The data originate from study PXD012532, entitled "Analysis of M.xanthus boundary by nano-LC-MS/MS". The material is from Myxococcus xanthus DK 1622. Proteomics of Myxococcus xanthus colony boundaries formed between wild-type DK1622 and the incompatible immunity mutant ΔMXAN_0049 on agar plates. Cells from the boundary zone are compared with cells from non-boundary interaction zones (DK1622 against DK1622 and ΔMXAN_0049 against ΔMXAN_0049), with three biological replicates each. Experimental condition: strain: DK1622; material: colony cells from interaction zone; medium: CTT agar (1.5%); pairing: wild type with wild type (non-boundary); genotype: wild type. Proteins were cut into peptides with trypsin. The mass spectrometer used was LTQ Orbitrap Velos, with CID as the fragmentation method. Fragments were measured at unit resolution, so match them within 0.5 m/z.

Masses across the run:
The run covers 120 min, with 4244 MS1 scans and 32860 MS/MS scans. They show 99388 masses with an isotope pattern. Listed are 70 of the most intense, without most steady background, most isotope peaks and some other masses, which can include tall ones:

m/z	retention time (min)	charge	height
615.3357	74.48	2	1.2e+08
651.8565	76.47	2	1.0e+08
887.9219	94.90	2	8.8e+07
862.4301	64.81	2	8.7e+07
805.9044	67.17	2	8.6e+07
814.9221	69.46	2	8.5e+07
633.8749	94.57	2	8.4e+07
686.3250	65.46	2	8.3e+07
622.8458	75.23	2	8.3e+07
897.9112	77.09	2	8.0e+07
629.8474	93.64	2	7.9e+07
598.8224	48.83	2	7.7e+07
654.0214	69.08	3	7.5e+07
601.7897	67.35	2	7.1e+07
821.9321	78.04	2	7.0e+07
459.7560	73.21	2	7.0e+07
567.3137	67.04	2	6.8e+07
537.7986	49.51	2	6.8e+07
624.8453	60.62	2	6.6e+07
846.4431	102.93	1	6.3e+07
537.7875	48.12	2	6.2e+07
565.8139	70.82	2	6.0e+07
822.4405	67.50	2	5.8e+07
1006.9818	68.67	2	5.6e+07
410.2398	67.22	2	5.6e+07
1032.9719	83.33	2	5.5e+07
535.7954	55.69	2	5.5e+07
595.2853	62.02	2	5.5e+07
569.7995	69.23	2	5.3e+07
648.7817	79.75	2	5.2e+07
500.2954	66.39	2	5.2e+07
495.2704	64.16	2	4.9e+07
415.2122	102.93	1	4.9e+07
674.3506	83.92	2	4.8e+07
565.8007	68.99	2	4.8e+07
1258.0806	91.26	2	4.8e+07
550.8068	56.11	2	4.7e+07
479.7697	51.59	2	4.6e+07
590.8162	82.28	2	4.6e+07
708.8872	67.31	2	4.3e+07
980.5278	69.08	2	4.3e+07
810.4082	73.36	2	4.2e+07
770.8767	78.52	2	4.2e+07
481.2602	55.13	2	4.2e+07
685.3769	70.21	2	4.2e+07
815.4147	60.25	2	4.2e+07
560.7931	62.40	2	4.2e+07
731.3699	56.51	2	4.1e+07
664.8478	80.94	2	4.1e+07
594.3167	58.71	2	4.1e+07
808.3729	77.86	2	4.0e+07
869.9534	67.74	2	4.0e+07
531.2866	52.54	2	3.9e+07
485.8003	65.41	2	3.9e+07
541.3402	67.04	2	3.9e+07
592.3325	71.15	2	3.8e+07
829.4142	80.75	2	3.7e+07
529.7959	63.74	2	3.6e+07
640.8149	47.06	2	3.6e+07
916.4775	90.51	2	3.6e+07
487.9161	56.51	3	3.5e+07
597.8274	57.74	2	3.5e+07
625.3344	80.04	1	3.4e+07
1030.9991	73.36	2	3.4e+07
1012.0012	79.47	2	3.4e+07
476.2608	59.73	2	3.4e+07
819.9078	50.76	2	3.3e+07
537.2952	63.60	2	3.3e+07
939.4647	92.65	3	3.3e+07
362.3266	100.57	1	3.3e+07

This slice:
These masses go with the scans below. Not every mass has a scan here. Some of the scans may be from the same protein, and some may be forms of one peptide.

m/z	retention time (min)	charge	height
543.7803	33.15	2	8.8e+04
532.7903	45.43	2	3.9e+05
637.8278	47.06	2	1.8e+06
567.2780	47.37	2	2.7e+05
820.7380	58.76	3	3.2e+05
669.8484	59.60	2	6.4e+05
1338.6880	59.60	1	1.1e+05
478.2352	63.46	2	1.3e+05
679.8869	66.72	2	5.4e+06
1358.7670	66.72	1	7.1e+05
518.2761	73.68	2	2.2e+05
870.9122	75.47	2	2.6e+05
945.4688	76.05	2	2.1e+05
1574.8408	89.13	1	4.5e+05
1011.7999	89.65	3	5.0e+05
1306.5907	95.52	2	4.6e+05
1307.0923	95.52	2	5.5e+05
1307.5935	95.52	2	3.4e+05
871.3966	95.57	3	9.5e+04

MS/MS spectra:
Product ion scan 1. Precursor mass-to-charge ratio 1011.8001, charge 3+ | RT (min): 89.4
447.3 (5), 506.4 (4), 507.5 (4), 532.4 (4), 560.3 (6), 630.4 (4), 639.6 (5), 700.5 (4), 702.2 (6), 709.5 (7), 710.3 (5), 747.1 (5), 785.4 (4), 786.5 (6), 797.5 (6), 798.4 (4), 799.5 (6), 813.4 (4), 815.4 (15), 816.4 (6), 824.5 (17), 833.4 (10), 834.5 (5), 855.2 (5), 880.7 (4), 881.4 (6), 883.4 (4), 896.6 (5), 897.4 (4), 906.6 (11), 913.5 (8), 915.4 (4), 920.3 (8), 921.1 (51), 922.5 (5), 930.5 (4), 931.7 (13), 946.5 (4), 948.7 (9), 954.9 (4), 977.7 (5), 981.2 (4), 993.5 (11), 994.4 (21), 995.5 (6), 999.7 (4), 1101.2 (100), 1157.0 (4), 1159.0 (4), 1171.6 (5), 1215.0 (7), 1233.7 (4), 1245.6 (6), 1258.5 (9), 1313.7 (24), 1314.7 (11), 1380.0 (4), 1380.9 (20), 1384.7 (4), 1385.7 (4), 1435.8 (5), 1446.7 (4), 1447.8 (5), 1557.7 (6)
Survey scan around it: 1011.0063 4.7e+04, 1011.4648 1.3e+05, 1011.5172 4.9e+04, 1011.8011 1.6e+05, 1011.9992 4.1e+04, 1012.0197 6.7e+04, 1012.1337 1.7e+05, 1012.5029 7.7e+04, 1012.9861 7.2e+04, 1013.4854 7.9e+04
What it could be:
  DGTPFSDLPQITN(deam)PC(cam)TGDVSHYGPFGPR (prob. 0.80)
  DGTPFSDLPQITNPC(cam)TGDVSHYGPFGPR as its M+1 isotope (prob. 0.05)
  something else (prob. 0.15)
The 1 Da shift has two readings: isotope or deamidation.
Source protein: Uncharacterized protein (MXAN_2365, Q1D9T8)
Fragment annotation (best match):
- y6, 630.4
- y16(2+), 881.4
- y17(2+), 931.7
- y20(2+), 1101.2
- y22(2+), 1215.0
- y23(2+), 1258.5
- y25(2+), 1380.9
- y25(3+), 921.1
- b8, 833.4
- b11, 1171.6
- y26-18(3+), 948.7
- y8-17 or b9-17, 913.5
- b8 isotope, 834.5

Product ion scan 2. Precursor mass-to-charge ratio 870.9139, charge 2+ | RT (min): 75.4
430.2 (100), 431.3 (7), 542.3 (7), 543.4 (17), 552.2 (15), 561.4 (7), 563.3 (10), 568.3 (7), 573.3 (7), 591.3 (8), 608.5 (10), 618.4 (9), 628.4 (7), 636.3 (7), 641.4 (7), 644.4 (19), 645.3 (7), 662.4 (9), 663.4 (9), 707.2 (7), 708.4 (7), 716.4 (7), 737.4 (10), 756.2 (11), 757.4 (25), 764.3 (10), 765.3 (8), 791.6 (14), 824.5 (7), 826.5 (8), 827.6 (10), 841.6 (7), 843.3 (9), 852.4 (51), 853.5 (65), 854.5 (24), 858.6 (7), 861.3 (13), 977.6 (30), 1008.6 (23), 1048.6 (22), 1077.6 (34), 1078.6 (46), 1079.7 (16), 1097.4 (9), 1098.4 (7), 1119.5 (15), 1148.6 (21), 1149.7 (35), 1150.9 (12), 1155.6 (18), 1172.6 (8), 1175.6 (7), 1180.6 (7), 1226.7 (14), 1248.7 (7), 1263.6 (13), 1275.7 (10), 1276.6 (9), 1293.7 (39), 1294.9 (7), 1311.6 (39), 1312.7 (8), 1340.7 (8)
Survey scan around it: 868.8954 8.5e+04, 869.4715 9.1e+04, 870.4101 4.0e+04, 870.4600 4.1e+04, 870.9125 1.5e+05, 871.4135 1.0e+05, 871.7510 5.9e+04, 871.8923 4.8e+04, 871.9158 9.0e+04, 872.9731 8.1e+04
What it could be:
  TNDFGSAAGEFTIPTGR (prob. 0.99)
Source protein: Alpha-2-macroglobulin (MXAN_2974, Q1D840)
Fragment annotation:
- y4, 430.2
- y5, 543.4
- y6, 644.4
- y9, 977.6
- y10, 1048.6
- y11, 1119.5
- y13, 1263.6
- b8, 764.3
- b11, 1097.4
- b13, 1311.6
- b12-18, 1180.6
- y4 isotope, 431.3
- y6 isotope, 645.3
- b11 isotope, 1098.4
- b13 isotope, 1312.7

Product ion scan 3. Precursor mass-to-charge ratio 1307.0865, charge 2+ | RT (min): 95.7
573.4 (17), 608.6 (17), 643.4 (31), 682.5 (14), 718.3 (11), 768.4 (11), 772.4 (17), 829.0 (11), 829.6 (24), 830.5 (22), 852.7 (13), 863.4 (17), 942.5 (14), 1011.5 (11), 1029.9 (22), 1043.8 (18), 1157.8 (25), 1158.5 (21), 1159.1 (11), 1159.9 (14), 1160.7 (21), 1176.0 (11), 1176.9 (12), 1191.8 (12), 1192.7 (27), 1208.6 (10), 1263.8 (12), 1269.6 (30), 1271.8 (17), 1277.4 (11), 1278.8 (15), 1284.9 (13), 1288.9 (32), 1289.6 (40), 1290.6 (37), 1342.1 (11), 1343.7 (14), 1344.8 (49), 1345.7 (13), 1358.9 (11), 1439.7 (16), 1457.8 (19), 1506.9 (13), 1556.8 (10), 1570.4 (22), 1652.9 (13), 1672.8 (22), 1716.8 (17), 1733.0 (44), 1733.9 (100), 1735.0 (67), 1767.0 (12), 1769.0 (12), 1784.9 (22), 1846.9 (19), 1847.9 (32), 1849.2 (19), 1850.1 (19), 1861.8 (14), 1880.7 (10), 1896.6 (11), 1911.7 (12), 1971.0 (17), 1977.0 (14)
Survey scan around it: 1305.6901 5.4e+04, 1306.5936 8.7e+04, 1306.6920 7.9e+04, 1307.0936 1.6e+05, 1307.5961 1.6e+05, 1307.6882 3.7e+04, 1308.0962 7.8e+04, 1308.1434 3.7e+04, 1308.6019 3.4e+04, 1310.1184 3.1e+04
What it could be:
  IDFTC(cam)ENPEYWN(deam)TLWAVDPNK (prob. 0.80)
  IDFTC(cam)EN(deam)PEYWNTLWAVDPNK (prob. 0.15)
Positional isomers that this scan does not fully resolve.
Source protein: Uncharacterized protein (MXAN_2365, Q1D9T8)
Fragment annotation (best match):
- y6, 643.4
- y7, 829.6
- y8, 942.5
- y9, 1043.8
- y10, 1158.5
- y11, 1344.8
- y14, 1733.9
- y15, 1847.9
- y16, 1977.0
- b10, 1269.6
- b14, 1784.9
- b15, 1971.0
- b7-17, 863.4
- y11 isotope, 1345.7
- y14 isotope, 1735.0

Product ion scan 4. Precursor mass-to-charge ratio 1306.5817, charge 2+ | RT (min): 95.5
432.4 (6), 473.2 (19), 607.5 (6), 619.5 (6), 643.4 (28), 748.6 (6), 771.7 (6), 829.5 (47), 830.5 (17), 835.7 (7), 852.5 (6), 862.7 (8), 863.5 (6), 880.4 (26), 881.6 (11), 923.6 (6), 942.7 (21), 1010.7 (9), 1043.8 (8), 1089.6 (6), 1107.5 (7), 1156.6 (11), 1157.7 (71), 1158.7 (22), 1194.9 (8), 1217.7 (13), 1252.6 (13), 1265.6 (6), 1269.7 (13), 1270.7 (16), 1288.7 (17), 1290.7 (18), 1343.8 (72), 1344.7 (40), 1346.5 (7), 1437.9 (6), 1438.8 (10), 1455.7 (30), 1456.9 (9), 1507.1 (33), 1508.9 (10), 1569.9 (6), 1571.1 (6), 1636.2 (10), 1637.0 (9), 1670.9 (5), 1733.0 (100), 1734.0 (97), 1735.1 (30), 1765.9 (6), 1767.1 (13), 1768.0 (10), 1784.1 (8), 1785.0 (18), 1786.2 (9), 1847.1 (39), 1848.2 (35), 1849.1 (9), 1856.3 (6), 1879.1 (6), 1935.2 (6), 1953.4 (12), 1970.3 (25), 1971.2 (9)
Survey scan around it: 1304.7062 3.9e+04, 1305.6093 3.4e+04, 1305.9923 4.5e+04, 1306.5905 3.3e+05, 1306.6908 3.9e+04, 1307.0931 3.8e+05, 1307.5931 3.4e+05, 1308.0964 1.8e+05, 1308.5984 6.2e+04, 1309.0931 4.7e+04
What it could be:
  IDFTC(cam)ENPEYWNTLWAVDPNK (prob. 0.90)
Source protein: Uncharacterized protein (MXAN_2365, Q1D9T8)
Fragment annotation:
- y4, 473.2
- y6, 643.4
- y7, 829.5
- y8, 942.7
- y9, 1043.8
- y10, 1157.7
- y11, 1343.8
- y12, 1507.1
- y13, 1636.2
- y14, 1733.0
- y15, 1847.1
- b7, 880.4
- b10, 1269.7
- b11, 1455.7
- b12, 1569.9
- b13, 1670.9
- b14, 1784.1
- b5-18, 619.5
- b6-18, 748.6
- b7-18, 862.7
- b9-17, 1089.6
- b10-17, 1252.6
- b11-18, 1437.9
- b11-17, 1438.8
- b14-18, 1765.9
- a7, 852.5
- y7 isotope, 830.5
- y10 isotope, 1158.7
- y11 isotope, 1344.7
- b11 isotope, 1456.9
- b12 isotope, 1571.1
- y13 isotope, 1637.0
- y14 isotope, 1734.0
- y15 isotope, 1848.2

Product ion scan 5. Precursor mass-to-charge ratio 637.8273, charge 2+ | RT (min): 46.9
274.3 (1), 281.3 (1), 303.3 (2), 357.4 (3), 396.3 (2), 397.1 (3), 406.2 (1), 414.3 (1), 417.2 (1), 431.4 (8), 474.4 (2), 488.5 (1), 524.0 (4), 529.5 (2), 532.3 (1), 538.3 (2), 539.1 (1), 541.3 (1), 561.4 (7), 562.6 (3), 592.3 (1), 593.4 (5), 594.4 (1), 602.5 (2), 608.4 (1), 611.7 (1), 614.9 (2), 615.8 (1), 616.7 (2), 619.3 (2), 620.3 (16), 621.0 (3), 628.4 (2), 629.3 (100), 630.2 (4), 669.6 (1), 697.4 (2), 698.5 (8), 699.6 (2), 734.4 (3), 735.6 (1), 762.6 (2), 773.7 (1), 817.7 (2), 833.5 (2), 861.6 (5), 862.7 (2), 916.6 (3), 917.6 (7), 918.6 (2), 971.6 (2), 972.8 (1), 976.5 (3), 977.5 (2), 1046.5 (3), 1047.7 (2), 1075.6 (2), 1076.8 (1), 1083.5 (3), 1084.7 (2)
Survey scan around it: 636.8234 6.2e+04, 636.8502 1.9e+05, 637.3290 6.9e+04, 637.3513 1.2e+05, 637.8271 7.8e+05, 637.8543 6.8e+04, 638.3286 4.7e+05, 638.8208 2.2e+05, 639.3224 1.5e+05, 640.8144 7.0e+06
What it could be: unassigned

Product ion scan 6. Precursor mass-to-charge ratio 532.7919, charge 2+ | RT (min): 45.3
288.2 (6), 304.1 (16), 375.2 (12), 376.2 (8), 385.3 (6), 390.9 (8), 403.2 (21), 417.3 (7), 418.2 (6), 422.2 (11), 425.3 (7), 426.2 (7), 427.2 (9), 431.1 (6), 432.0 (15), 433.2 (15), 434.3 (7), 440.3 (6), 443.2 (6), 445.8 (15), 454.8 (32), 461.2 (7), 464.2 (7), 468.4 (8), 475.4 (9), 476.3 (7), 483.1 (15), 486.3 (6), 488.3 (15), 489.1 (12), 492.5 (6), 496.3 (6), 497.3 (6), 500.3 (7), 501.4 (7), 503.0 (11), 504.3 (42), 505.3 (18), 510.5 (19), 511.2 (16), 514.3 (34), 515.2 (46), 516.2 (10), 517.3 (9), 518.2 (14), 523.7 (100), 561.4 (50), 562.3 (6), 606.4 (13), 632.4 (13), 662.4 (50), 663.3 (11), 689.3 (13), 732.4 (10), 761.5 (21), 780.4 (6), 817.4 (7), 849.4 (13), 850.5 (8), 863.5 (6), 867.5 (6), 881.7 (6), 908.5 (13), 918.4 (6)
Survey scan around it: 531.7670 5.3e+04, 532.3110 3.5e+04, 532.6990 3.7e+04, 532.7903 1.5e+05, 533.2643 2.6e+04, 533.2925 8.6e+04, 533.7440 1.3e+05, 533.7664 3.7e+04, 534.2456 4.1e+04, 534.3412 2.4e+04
What it could be:
  GVFVTGAGQTK (prob. 0.99)
Source protein: Uncharacterized protein (MXAN_2365, Q1D9T8)
Fragment annotation:
- y4, 433.2
- y6, 561.4
- y7, 662.4
- y8, 761.5
- y9, 908.5
- y9(2+), 454.8
- b3, 304.1
- b4, 403.2
- b7, 632.4
- b8, 689.3
- b9, 817.4
- b10, 918.4
- b4-18, 385.3
- a4, 375.2
- y5 or b5, 504.3
- p-18(2+), 523.7
- y6 isotope, 562.3
- y7 isotope, 663.3

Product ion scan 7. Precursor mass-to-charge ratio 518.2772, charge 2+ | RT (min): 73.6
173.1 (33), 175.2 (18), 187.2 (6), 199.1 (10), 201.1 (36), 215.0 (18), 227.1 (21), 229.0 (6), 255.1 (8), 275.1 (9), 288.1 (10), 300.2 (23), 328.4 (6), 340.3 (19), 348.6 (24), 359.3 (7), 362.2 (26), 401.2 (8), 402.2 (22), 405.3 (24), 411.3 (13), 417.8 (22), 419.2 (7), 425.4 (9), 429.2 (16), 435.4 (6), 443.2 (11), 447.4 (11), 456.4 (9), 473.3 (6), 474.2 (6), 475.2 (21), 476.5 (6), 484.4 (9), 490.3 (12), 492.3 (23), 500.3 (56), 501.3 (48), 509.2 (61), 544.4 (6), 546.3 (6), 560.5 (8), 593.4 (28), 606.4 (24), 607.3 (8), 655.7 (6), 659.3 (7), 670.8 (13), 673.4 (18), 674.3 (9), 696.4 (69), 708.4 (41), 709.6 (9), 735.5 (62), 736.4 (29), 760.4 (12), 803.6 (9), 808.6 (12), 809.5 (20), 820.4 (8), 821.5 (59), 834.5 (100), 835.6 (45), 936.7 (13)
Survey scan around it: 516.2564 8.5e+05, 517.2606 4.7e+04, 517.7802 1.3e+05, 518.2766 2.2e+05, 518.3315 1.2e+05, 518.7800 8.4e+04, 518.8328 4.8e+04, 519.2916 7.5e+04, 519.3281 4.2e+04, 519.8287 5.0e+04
What it could be:
  VDLDTGFLR (prob. 0.99)
Source protein: Alpha-2-macroglobulin (MXAN_2974, Q1D840)
Fragment annotation:
- y1, 175.2
- y2, 288.1
- y3, 435.4
- y4, 492.3
- y5, 593.4
- y6, 708.4
- y7, 821.5
- y7(2+), 411.3
- y8, 936.7
- b2, 215.0
- b3, 328.4
- b4, 443.2
- b5, 544.4
- a2, 187.2
- a3, 300.2
- p-18(2+), 509.2
- y6 isotope, 709.6

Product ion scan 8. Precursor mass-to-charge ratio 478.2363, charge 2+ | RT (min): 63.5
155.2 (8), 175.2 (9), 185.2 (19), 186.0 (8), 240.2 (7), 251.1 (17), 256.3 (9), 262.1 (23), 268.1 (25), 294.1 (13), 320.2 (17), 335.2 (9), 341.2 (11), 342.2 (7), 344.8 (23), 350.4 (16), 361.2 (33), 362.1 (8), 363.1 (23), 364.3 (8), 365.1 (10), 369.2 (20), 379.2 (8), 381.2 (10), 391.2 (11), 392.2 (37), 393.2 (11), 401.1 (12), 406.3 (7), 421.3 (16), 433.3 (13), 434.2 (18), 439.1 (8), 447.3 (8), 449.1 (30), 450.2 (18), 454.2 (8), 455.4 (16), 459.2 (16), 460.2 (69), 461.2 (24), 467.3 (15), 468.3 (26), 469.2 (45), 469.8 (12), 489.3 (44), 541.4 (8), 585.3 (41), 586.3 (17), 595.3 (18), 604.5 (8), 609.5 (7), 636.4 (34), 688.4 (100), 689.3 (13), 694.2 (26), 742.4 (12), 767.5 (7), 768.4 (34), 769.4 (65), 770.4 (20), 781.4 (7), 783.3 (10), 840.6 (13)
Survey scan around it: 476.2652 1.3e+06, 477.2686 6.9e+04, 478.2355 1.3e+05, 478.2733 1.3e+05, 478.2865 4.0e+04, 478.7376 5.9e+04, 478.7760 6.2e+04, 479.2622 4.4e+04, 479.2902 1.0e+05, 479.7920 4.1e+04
What it could be:
  GDFFQVSR (prob. 0.99)
Source protein: Alpha-2-macroglobulin (MXAN_2974, Q1D840)
Fragment annotation:
- y1, 175.2
- y2, 262.1
- y3, 361.2
- y4, 489.3
- y5, 636.4
- y6, 783.3
- y6(2+), 392.2
- b3, 320.2
- b4, 467.3
- b5, 595.3
- b6, 694.2
- b7, 781.4
- b4-18, 449.1
- p-18(2+), 469.2
- y3 isotope, 362.1

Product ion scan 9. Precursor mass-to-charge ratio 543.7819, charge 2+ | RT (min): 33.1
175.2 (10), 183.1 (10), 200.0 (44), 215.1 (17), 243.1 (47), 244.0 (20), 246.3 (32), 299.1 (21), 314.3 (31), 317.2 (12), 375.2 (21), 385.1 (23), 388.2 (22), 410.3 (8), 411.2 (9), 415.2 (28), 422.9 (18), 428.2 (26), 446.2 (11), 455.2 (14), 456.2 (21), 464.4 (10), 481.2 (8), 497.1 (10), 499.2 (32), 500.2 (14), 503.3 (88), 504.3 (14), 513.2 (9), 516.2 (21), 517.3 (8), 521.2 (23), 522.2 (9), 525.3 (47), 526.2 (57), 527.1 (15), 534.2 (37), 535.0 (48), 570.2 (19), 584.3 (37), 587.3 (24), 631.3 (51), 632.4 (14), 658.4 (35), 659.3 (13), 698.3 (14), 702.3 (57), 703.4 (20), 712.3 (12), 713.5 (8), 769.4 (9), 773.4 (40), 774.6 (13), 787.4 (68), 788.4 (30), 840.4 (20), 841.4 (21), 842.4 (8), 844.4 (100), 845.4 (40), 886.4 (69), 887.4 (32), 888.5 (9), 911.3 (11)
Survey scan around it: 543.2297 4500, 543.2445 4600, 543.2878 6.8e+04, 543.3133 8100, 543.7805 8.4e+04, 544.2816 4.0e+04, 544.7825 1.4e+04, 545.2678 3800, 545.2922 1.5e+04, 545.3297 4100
What it could be:
  LEAAAQGAEAR (prob. 0.99)
Source protein: Alpha-2-macroglobulin (MXAN_2974, Q1D840)
Fragment annotation:
- y1, 175.2
- y2, 246.3
- y3, 375.2
- y4, 446.2
- y5, 503.3
- y6, 631.3
- y7, 702.3
- y8, 773.4
- y9, 844.4
- y9(2+), 422.9
- b2, 243.1
- b4, 385.1
- b5, 456.2
- b6, 584.3
- b8, 712.3
- b9, 841.4
- a2, 215.1
- y4-18 or a5, 428.2
- p-18(2+), 535.0
- y5 isotope, 504.3
- y6 isotope, 632.4
- y7 isotope, 703.4
- b9 isotope, 842.4
- y9 isotope, 845.4

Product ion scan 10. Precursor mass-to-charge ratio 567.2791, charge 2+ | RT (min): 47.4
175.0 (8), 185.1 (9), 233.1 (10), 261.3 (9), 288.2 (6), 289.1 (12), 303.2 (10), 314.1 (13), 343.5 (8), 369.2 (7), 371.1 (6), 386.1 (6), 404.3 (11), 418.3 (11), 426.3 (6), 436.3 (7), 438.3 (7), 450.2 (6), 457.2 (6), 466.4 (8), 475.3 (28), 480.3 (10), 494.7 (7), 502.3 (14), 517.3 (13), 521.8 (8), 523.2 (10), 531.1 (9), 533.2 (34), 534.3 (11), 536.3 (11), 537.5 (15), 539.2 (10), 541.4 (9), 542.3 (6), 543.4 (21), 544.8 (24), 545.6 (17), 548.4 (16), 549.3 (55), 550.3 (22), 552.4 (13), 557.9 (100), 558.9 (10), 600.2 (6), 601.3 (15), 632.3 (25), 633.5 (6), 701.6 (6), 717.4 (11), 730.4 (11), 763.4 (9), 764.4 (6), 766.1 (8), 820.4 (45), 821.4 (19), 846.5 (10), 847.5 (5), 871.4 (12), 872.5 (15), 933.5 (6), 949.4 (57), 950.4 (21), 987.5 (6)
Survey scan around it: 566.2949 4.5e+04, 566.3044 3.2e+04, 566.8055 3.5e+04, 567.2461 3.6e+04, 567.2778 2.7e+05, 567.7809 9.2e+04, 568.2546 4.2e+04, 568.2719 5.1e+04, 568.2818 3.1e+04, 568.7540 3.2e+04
What it could be:
  AIEGMVEEQK (prob. 0.99)
Source protein: Alpha-2-macroglobulin (MXAN_2974, Q1D840)
Fragment annotation:
- y3, 404.3
- y4, 533.2
- y5, 632.3
- y6, 763.4
- y7, 820.4
- y8, 949.4
- y8(2+), 475.3
- b2, 185.1
- b3, 314.1
- b4, 371.1
- b5, 502.3
- b6, 601.3
- b7, 730.4
- b9, 987.5
- y3-18, 386.1
- p-18(2+), 557.9
- y4 isotope, 534.3
- y5 isotope, 633.5
- y7 isotope, 821.4
- y8 isotope, 950.4

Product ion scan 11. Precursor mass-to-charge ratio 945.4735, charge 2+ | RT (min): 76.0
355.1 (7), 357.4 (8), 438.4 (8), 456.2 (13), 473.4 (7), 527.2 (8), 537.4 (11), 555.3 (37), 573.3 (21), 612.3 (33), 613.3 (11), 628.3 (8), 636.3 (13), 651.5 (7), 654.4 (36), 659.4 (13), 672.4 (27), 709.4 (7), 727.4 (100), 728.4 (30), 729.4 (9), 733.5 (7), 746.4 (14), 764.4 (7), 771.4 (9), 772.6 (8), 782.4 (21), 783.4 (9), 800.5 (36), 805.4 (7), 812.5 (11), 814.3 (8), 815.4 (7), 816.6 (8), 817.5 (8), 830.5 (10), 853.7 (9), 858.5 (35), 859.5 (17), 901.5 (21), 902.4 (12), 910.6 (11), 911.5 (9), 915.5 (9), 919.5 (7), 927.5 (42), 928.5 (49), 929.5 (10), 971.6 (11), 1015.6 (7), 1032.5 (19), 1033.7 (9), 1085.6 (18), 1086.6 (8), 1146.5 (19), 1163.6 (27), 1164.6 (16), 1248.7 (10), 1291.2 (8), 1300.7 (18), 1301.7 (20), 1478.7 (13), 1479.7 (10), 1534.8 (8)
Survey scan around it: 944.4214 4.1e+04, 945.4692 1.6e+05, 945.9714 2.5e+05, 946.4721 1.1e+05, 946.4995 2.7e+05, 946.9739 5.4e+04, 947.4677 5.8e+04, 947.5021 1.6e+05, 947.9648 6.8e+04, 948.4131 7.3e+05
What it could be:
  LAQVDDYNLMPDSAPLK (prob. 0.99)
Source protein: Alpha-2-macroglobulin (MXAN_2974, Q1D840)
Fragment annotation:
- y3, 357.4
- y7, 727.4
- y8, 858.5
- y9, 971.6
- y10, 1085.6
- y11, 1248.7
- y13, 1478.7
- b5, 527.2
- b7, 805.4
- b8, 919.5
- b9, 1032.5
- b10, 1163.6
- y7-18, 709.4
- b8-18, 901.5
- b9-17, 1015.6
- b10-17, 1146.5
- y7 isotope, 728.4
- y8 isotope, 859.5
- y10 isotope, 1086.6
- b10 isotope, 1164.6
- y13 isotope, 1479.7

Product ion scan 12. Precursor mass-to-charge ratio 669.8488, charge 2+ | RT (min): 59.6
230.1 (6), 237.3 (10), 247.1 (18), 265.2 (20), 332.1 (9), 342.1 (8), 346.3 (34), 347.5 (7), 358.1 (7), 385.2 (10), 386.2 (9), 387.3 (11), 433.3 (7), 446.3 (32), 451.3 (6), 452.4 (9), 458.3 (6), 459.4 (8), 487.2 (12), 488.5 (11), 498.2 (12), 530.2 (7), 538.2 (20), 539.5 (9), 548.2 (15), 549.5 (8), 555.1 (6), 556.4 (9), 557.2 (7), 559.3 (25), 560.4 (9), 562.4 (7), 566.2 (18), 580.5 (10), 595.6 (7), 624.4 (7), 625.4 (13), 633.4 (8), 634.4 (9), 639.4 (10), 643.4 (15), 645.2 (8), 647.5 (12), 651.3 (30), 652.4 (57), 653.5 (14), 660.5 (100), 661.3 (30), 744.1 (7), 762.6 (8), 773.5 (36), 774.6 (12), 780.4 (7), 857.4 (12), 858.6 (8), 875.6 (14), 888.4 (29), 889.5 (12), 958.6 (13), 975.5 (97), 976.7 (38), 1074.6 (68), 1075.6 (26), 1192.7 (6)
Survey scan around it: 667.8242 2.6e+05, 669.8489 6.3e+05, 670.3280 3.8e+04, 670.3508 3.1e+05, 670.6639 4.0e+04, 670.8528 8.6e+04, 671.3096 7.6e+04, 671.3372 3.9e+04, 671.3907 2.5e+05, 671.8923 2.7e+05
What it could be:
  YTVSDITINGQK (prob. 0.99)
Source protein: Uncharacterized protein (MXAN_2365, Q1D9T8)
Fragment annotation:
- y3, 332.1
- y4, 446.3
- y5, 559.3
- y6, 660.5
- y7, 773.5
- y7(2+), 387.3
- y8, 888.4
- y9, 975.5
- y9(2+), 488.5
- y10, 1074.6
- b2, 265.2
- b4, 451.3
- b5, 566.2
- b7, 780.4
- b11, 1192.7
- y6-17, 643.4
- b2-18, 247.1
- b3-18, 346.3
- b4-18, 433.3
- b5-18, 548.2
- a2, 237.3
- a5 or y10(2+), 538.2
- y5 isotope, 560.4
- y7 isotope, 774.6
- y8 isotope, 889.5
- y9 isotope, 976.7
- y10 isotope, 1075.6

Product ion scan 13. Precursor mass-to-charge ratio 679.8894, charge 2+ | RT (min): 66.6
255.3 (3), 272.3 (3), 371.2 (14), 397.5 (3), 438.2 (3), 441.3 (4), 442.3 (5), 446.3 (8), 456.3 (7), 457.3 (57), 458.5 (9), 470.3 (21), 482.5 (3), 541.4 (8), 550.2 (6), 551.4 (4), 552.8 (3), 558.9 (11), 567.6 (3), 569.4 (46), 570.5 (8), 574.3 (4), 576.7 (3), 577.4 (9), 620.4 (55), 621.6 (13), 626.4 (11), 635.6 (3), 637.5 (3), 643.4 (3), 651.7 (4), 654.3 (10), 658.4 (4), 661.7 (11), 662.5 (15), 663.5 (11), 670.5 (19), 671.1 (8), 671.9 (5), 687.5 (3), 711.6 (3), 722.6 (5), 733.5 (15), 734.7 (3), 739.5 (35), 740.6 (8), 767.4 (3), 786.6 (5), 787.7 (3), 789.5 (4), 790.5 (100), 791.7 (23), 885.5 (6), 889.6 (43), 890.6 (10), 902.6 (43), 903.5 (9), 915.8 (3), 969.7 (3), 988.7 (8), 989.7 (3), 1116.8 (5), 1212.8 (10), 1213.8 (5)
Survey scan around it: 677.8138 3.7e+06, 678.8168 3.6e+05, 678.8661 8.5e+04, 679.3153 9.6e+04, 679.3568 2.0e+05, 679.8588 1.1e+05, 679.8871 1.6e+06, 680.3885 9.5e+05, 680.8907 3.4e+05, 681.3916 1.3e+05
What it could be:
  IEQVVGLYPNVK (prob. 0.99)
Source protein: Protein transporter, outer bacterial membrane secretin (Secretin) family (MXAN_3106, Q1D7R4)
Fragment annotation:
- y4, 457.3
- y5, 620.4
- y6, 733.5
- y7, 790.5
- y8, 889.6
- y9, 988.7
- y10, 1116.8
- y10(2+), 558.9
- b3, 371.2
- b4, 470.3
- b5, 569.4
- b6, 626.4
- b7, 739.5
- b8, 902.6
- b11, 1212.8
- b7-17, 722.6
- b8-17, 885.5
- a4, 442.3
- a5, 541.4
- a7, 711.6
- p-18(2+), 671.1
- y4 isotope, 458.5
- b5 isotope, 570.5
- y5 isotope, 621.6
- y6 isotope, 734.7
- b7 isotope, 740.6
- y7 isotope, 791.7
- y8 isotope, 890.6
- b8 isotope, 903.5
- y9 isotope, 989.7
- b11 isotope, 1213.8

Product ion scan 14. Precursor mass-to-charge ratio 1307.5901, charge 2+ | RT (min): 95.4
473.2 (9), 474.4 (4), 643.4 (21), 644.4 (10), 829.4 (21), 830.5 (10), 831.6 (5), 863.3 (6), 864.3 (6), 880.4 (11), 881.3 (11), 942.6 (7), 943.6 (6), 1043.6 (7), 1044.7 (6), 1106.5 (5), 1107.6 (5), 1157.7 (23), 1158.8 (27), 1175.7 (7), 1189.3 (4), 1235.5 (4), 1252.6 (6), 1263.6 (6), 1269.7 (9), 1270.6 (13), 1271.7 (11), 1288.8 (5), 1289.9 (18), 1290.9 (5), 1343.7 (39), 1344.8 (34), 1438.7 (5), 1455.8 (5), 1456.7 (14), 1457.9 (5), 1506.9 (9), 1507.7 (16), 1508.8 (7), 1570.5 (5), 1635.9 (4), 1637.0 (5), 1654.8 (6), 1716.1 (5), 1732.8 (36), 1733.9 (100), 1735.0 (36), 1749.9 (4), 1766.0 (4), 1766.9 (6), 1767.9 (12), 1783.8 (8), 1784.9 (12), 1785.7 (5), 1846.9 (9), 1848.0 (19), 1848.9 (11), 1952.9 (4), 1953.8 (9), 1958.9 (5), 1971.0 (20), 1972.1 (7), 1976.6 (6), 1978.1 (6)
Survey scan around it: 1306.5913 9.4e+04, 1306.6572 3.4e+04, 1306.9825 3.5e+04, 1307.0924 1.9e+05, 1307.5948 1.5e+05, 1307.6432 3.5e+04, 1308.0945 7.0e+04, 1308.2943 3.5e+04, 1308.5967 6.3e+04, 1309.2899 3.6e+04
What it could be:
  IDFTC(cam)EN(deam)PEYWNTLWAVDPNK as its M+1 isotope (prob. 0.85)
  something else (prob. 0.15)
Source protein: Uncharacterized protein (MXAN_2365, Q1D9T8)
Fragment annotation:
- y4, 473.2
- y6, 643.4
- y7, 829.4
- y8, 942.6
- y9, 1043.6
- y10, 1157.7
- y11, 1343.7
- y12, 1506.9
- y13, 1635.9
- y14, 1732.8
- y15, 1848.0
- b9, 1107.6
- b10, 1270.6
- b11, 1456.7
- b12, 1570.5
- b14, 1784.9
- b15, 1971.0
- y16-18, 1958.9
- b7-18, 863.3
- b7-17, 864.3
- b10-18, 1252.6
- b11-18, 1438.7
- b13-17, 1654.8
- b14-18, 1766.9
- b14-17, 1767.9
- b15-18, 1952.9
- b15-17, 1953.8
- y6 isotope, 644.4
- y7 isotope, 830.5
- y9 isotope, 1044.7
- b10 isotope, 1271.7
- y11 isotope, 1344.8
- b11 isotope, 1457.9
- y13 isotope, 1637.0
- y15 isotope, 1848.9
- b15 isotope, 1972.1

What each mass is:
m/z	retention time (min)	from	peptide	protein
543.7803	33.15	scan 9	LEAAAQGAEAR	Alpha-2-macroglobulin (Q1D840)
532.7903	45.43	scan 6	GVFVTGAGQTK	Uncharacterized protein (Q1D9T8)
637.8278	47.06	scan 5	unknown	-
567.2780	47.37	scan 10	AIEGMVEEQK	Alpha-2-macroglobulin (Q1D840)
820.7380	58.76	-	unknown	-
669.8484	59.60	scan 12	YTVSDITINGQK	Uncharacterized protein (Q1D9T8)
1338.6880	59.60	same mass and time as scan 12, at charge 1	YTVSDITINGQK	Uncharacterized protein (Q1D9T8)
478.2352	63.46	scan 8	GDFFQVSR	Alpha-2-macroglobulin (Q1D840)
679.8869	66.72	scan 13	IEQVVGLYPNVK	Protein transporter, outer bacterial membrane secretin (Secretin) family (Q1D7R4)
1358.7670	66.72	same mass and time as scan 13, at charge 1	IEQVVGLYPNVK	Protein transporter, outer bacterial membrane secretin (Secretin) family (Q1D7R4)
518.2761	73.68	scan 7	VDLDTGFLR	Alpha-2-macroglobulin (Q1D840)
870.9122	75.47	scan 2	TNDFGSAAGEFTIPTGR	Alpha-2-macroglobulin (Q1D840)
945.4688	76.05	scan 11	LAQVDDYNLMPDSAPLK	Alpha-2-macroglobulin (Q1D840)
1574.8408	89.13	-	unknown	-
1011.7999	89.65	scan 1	DGTPFSDLPQITN(deam)PC(cam)TGDVSHYGPFGPR (uncertain)	Uncharacterized protein (Q1D9T8)
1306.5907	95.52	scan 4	IDFTC(cam)ENPEYWNTLWAVDPNK	Uncharacterized protein (Q1D9T8)
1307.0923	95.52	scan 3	IDFTC(cam)ENPEYWN(deam)TLWAVDPNK (site uncertain)	Uncharacterized protein (Q1D9T8)
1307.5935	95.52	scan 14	IDFTC(cam)EN(deam)PEYWNTLWAVDPNK as its M+1 isotope	Uncharacterized protein (Q1D9T8)
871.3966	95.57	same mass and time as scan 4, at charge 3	IDFTC(cam)ENPEYWNTLWAVDPNK	Uncharacterized protein (Q1D9T8)

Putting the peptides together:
- Scans 1, 3, 4, 6, 12 and 14: 4 peptides of Uncharacterized protein (MXAN_2365, Q1D9T8). These scans cover residues 113-140, 162-182, 377-388 and 541-551 of its 565 residues.
- Scans 2, 7, 8, 9, 10 and 11: 6 peptides of Alpha-2-macroglobulin (MXAN_2974, Q1D840). These scans cover residues 38-58, 399-415, 638-654, 810-818 and 1865-1872 of its 2008 residues.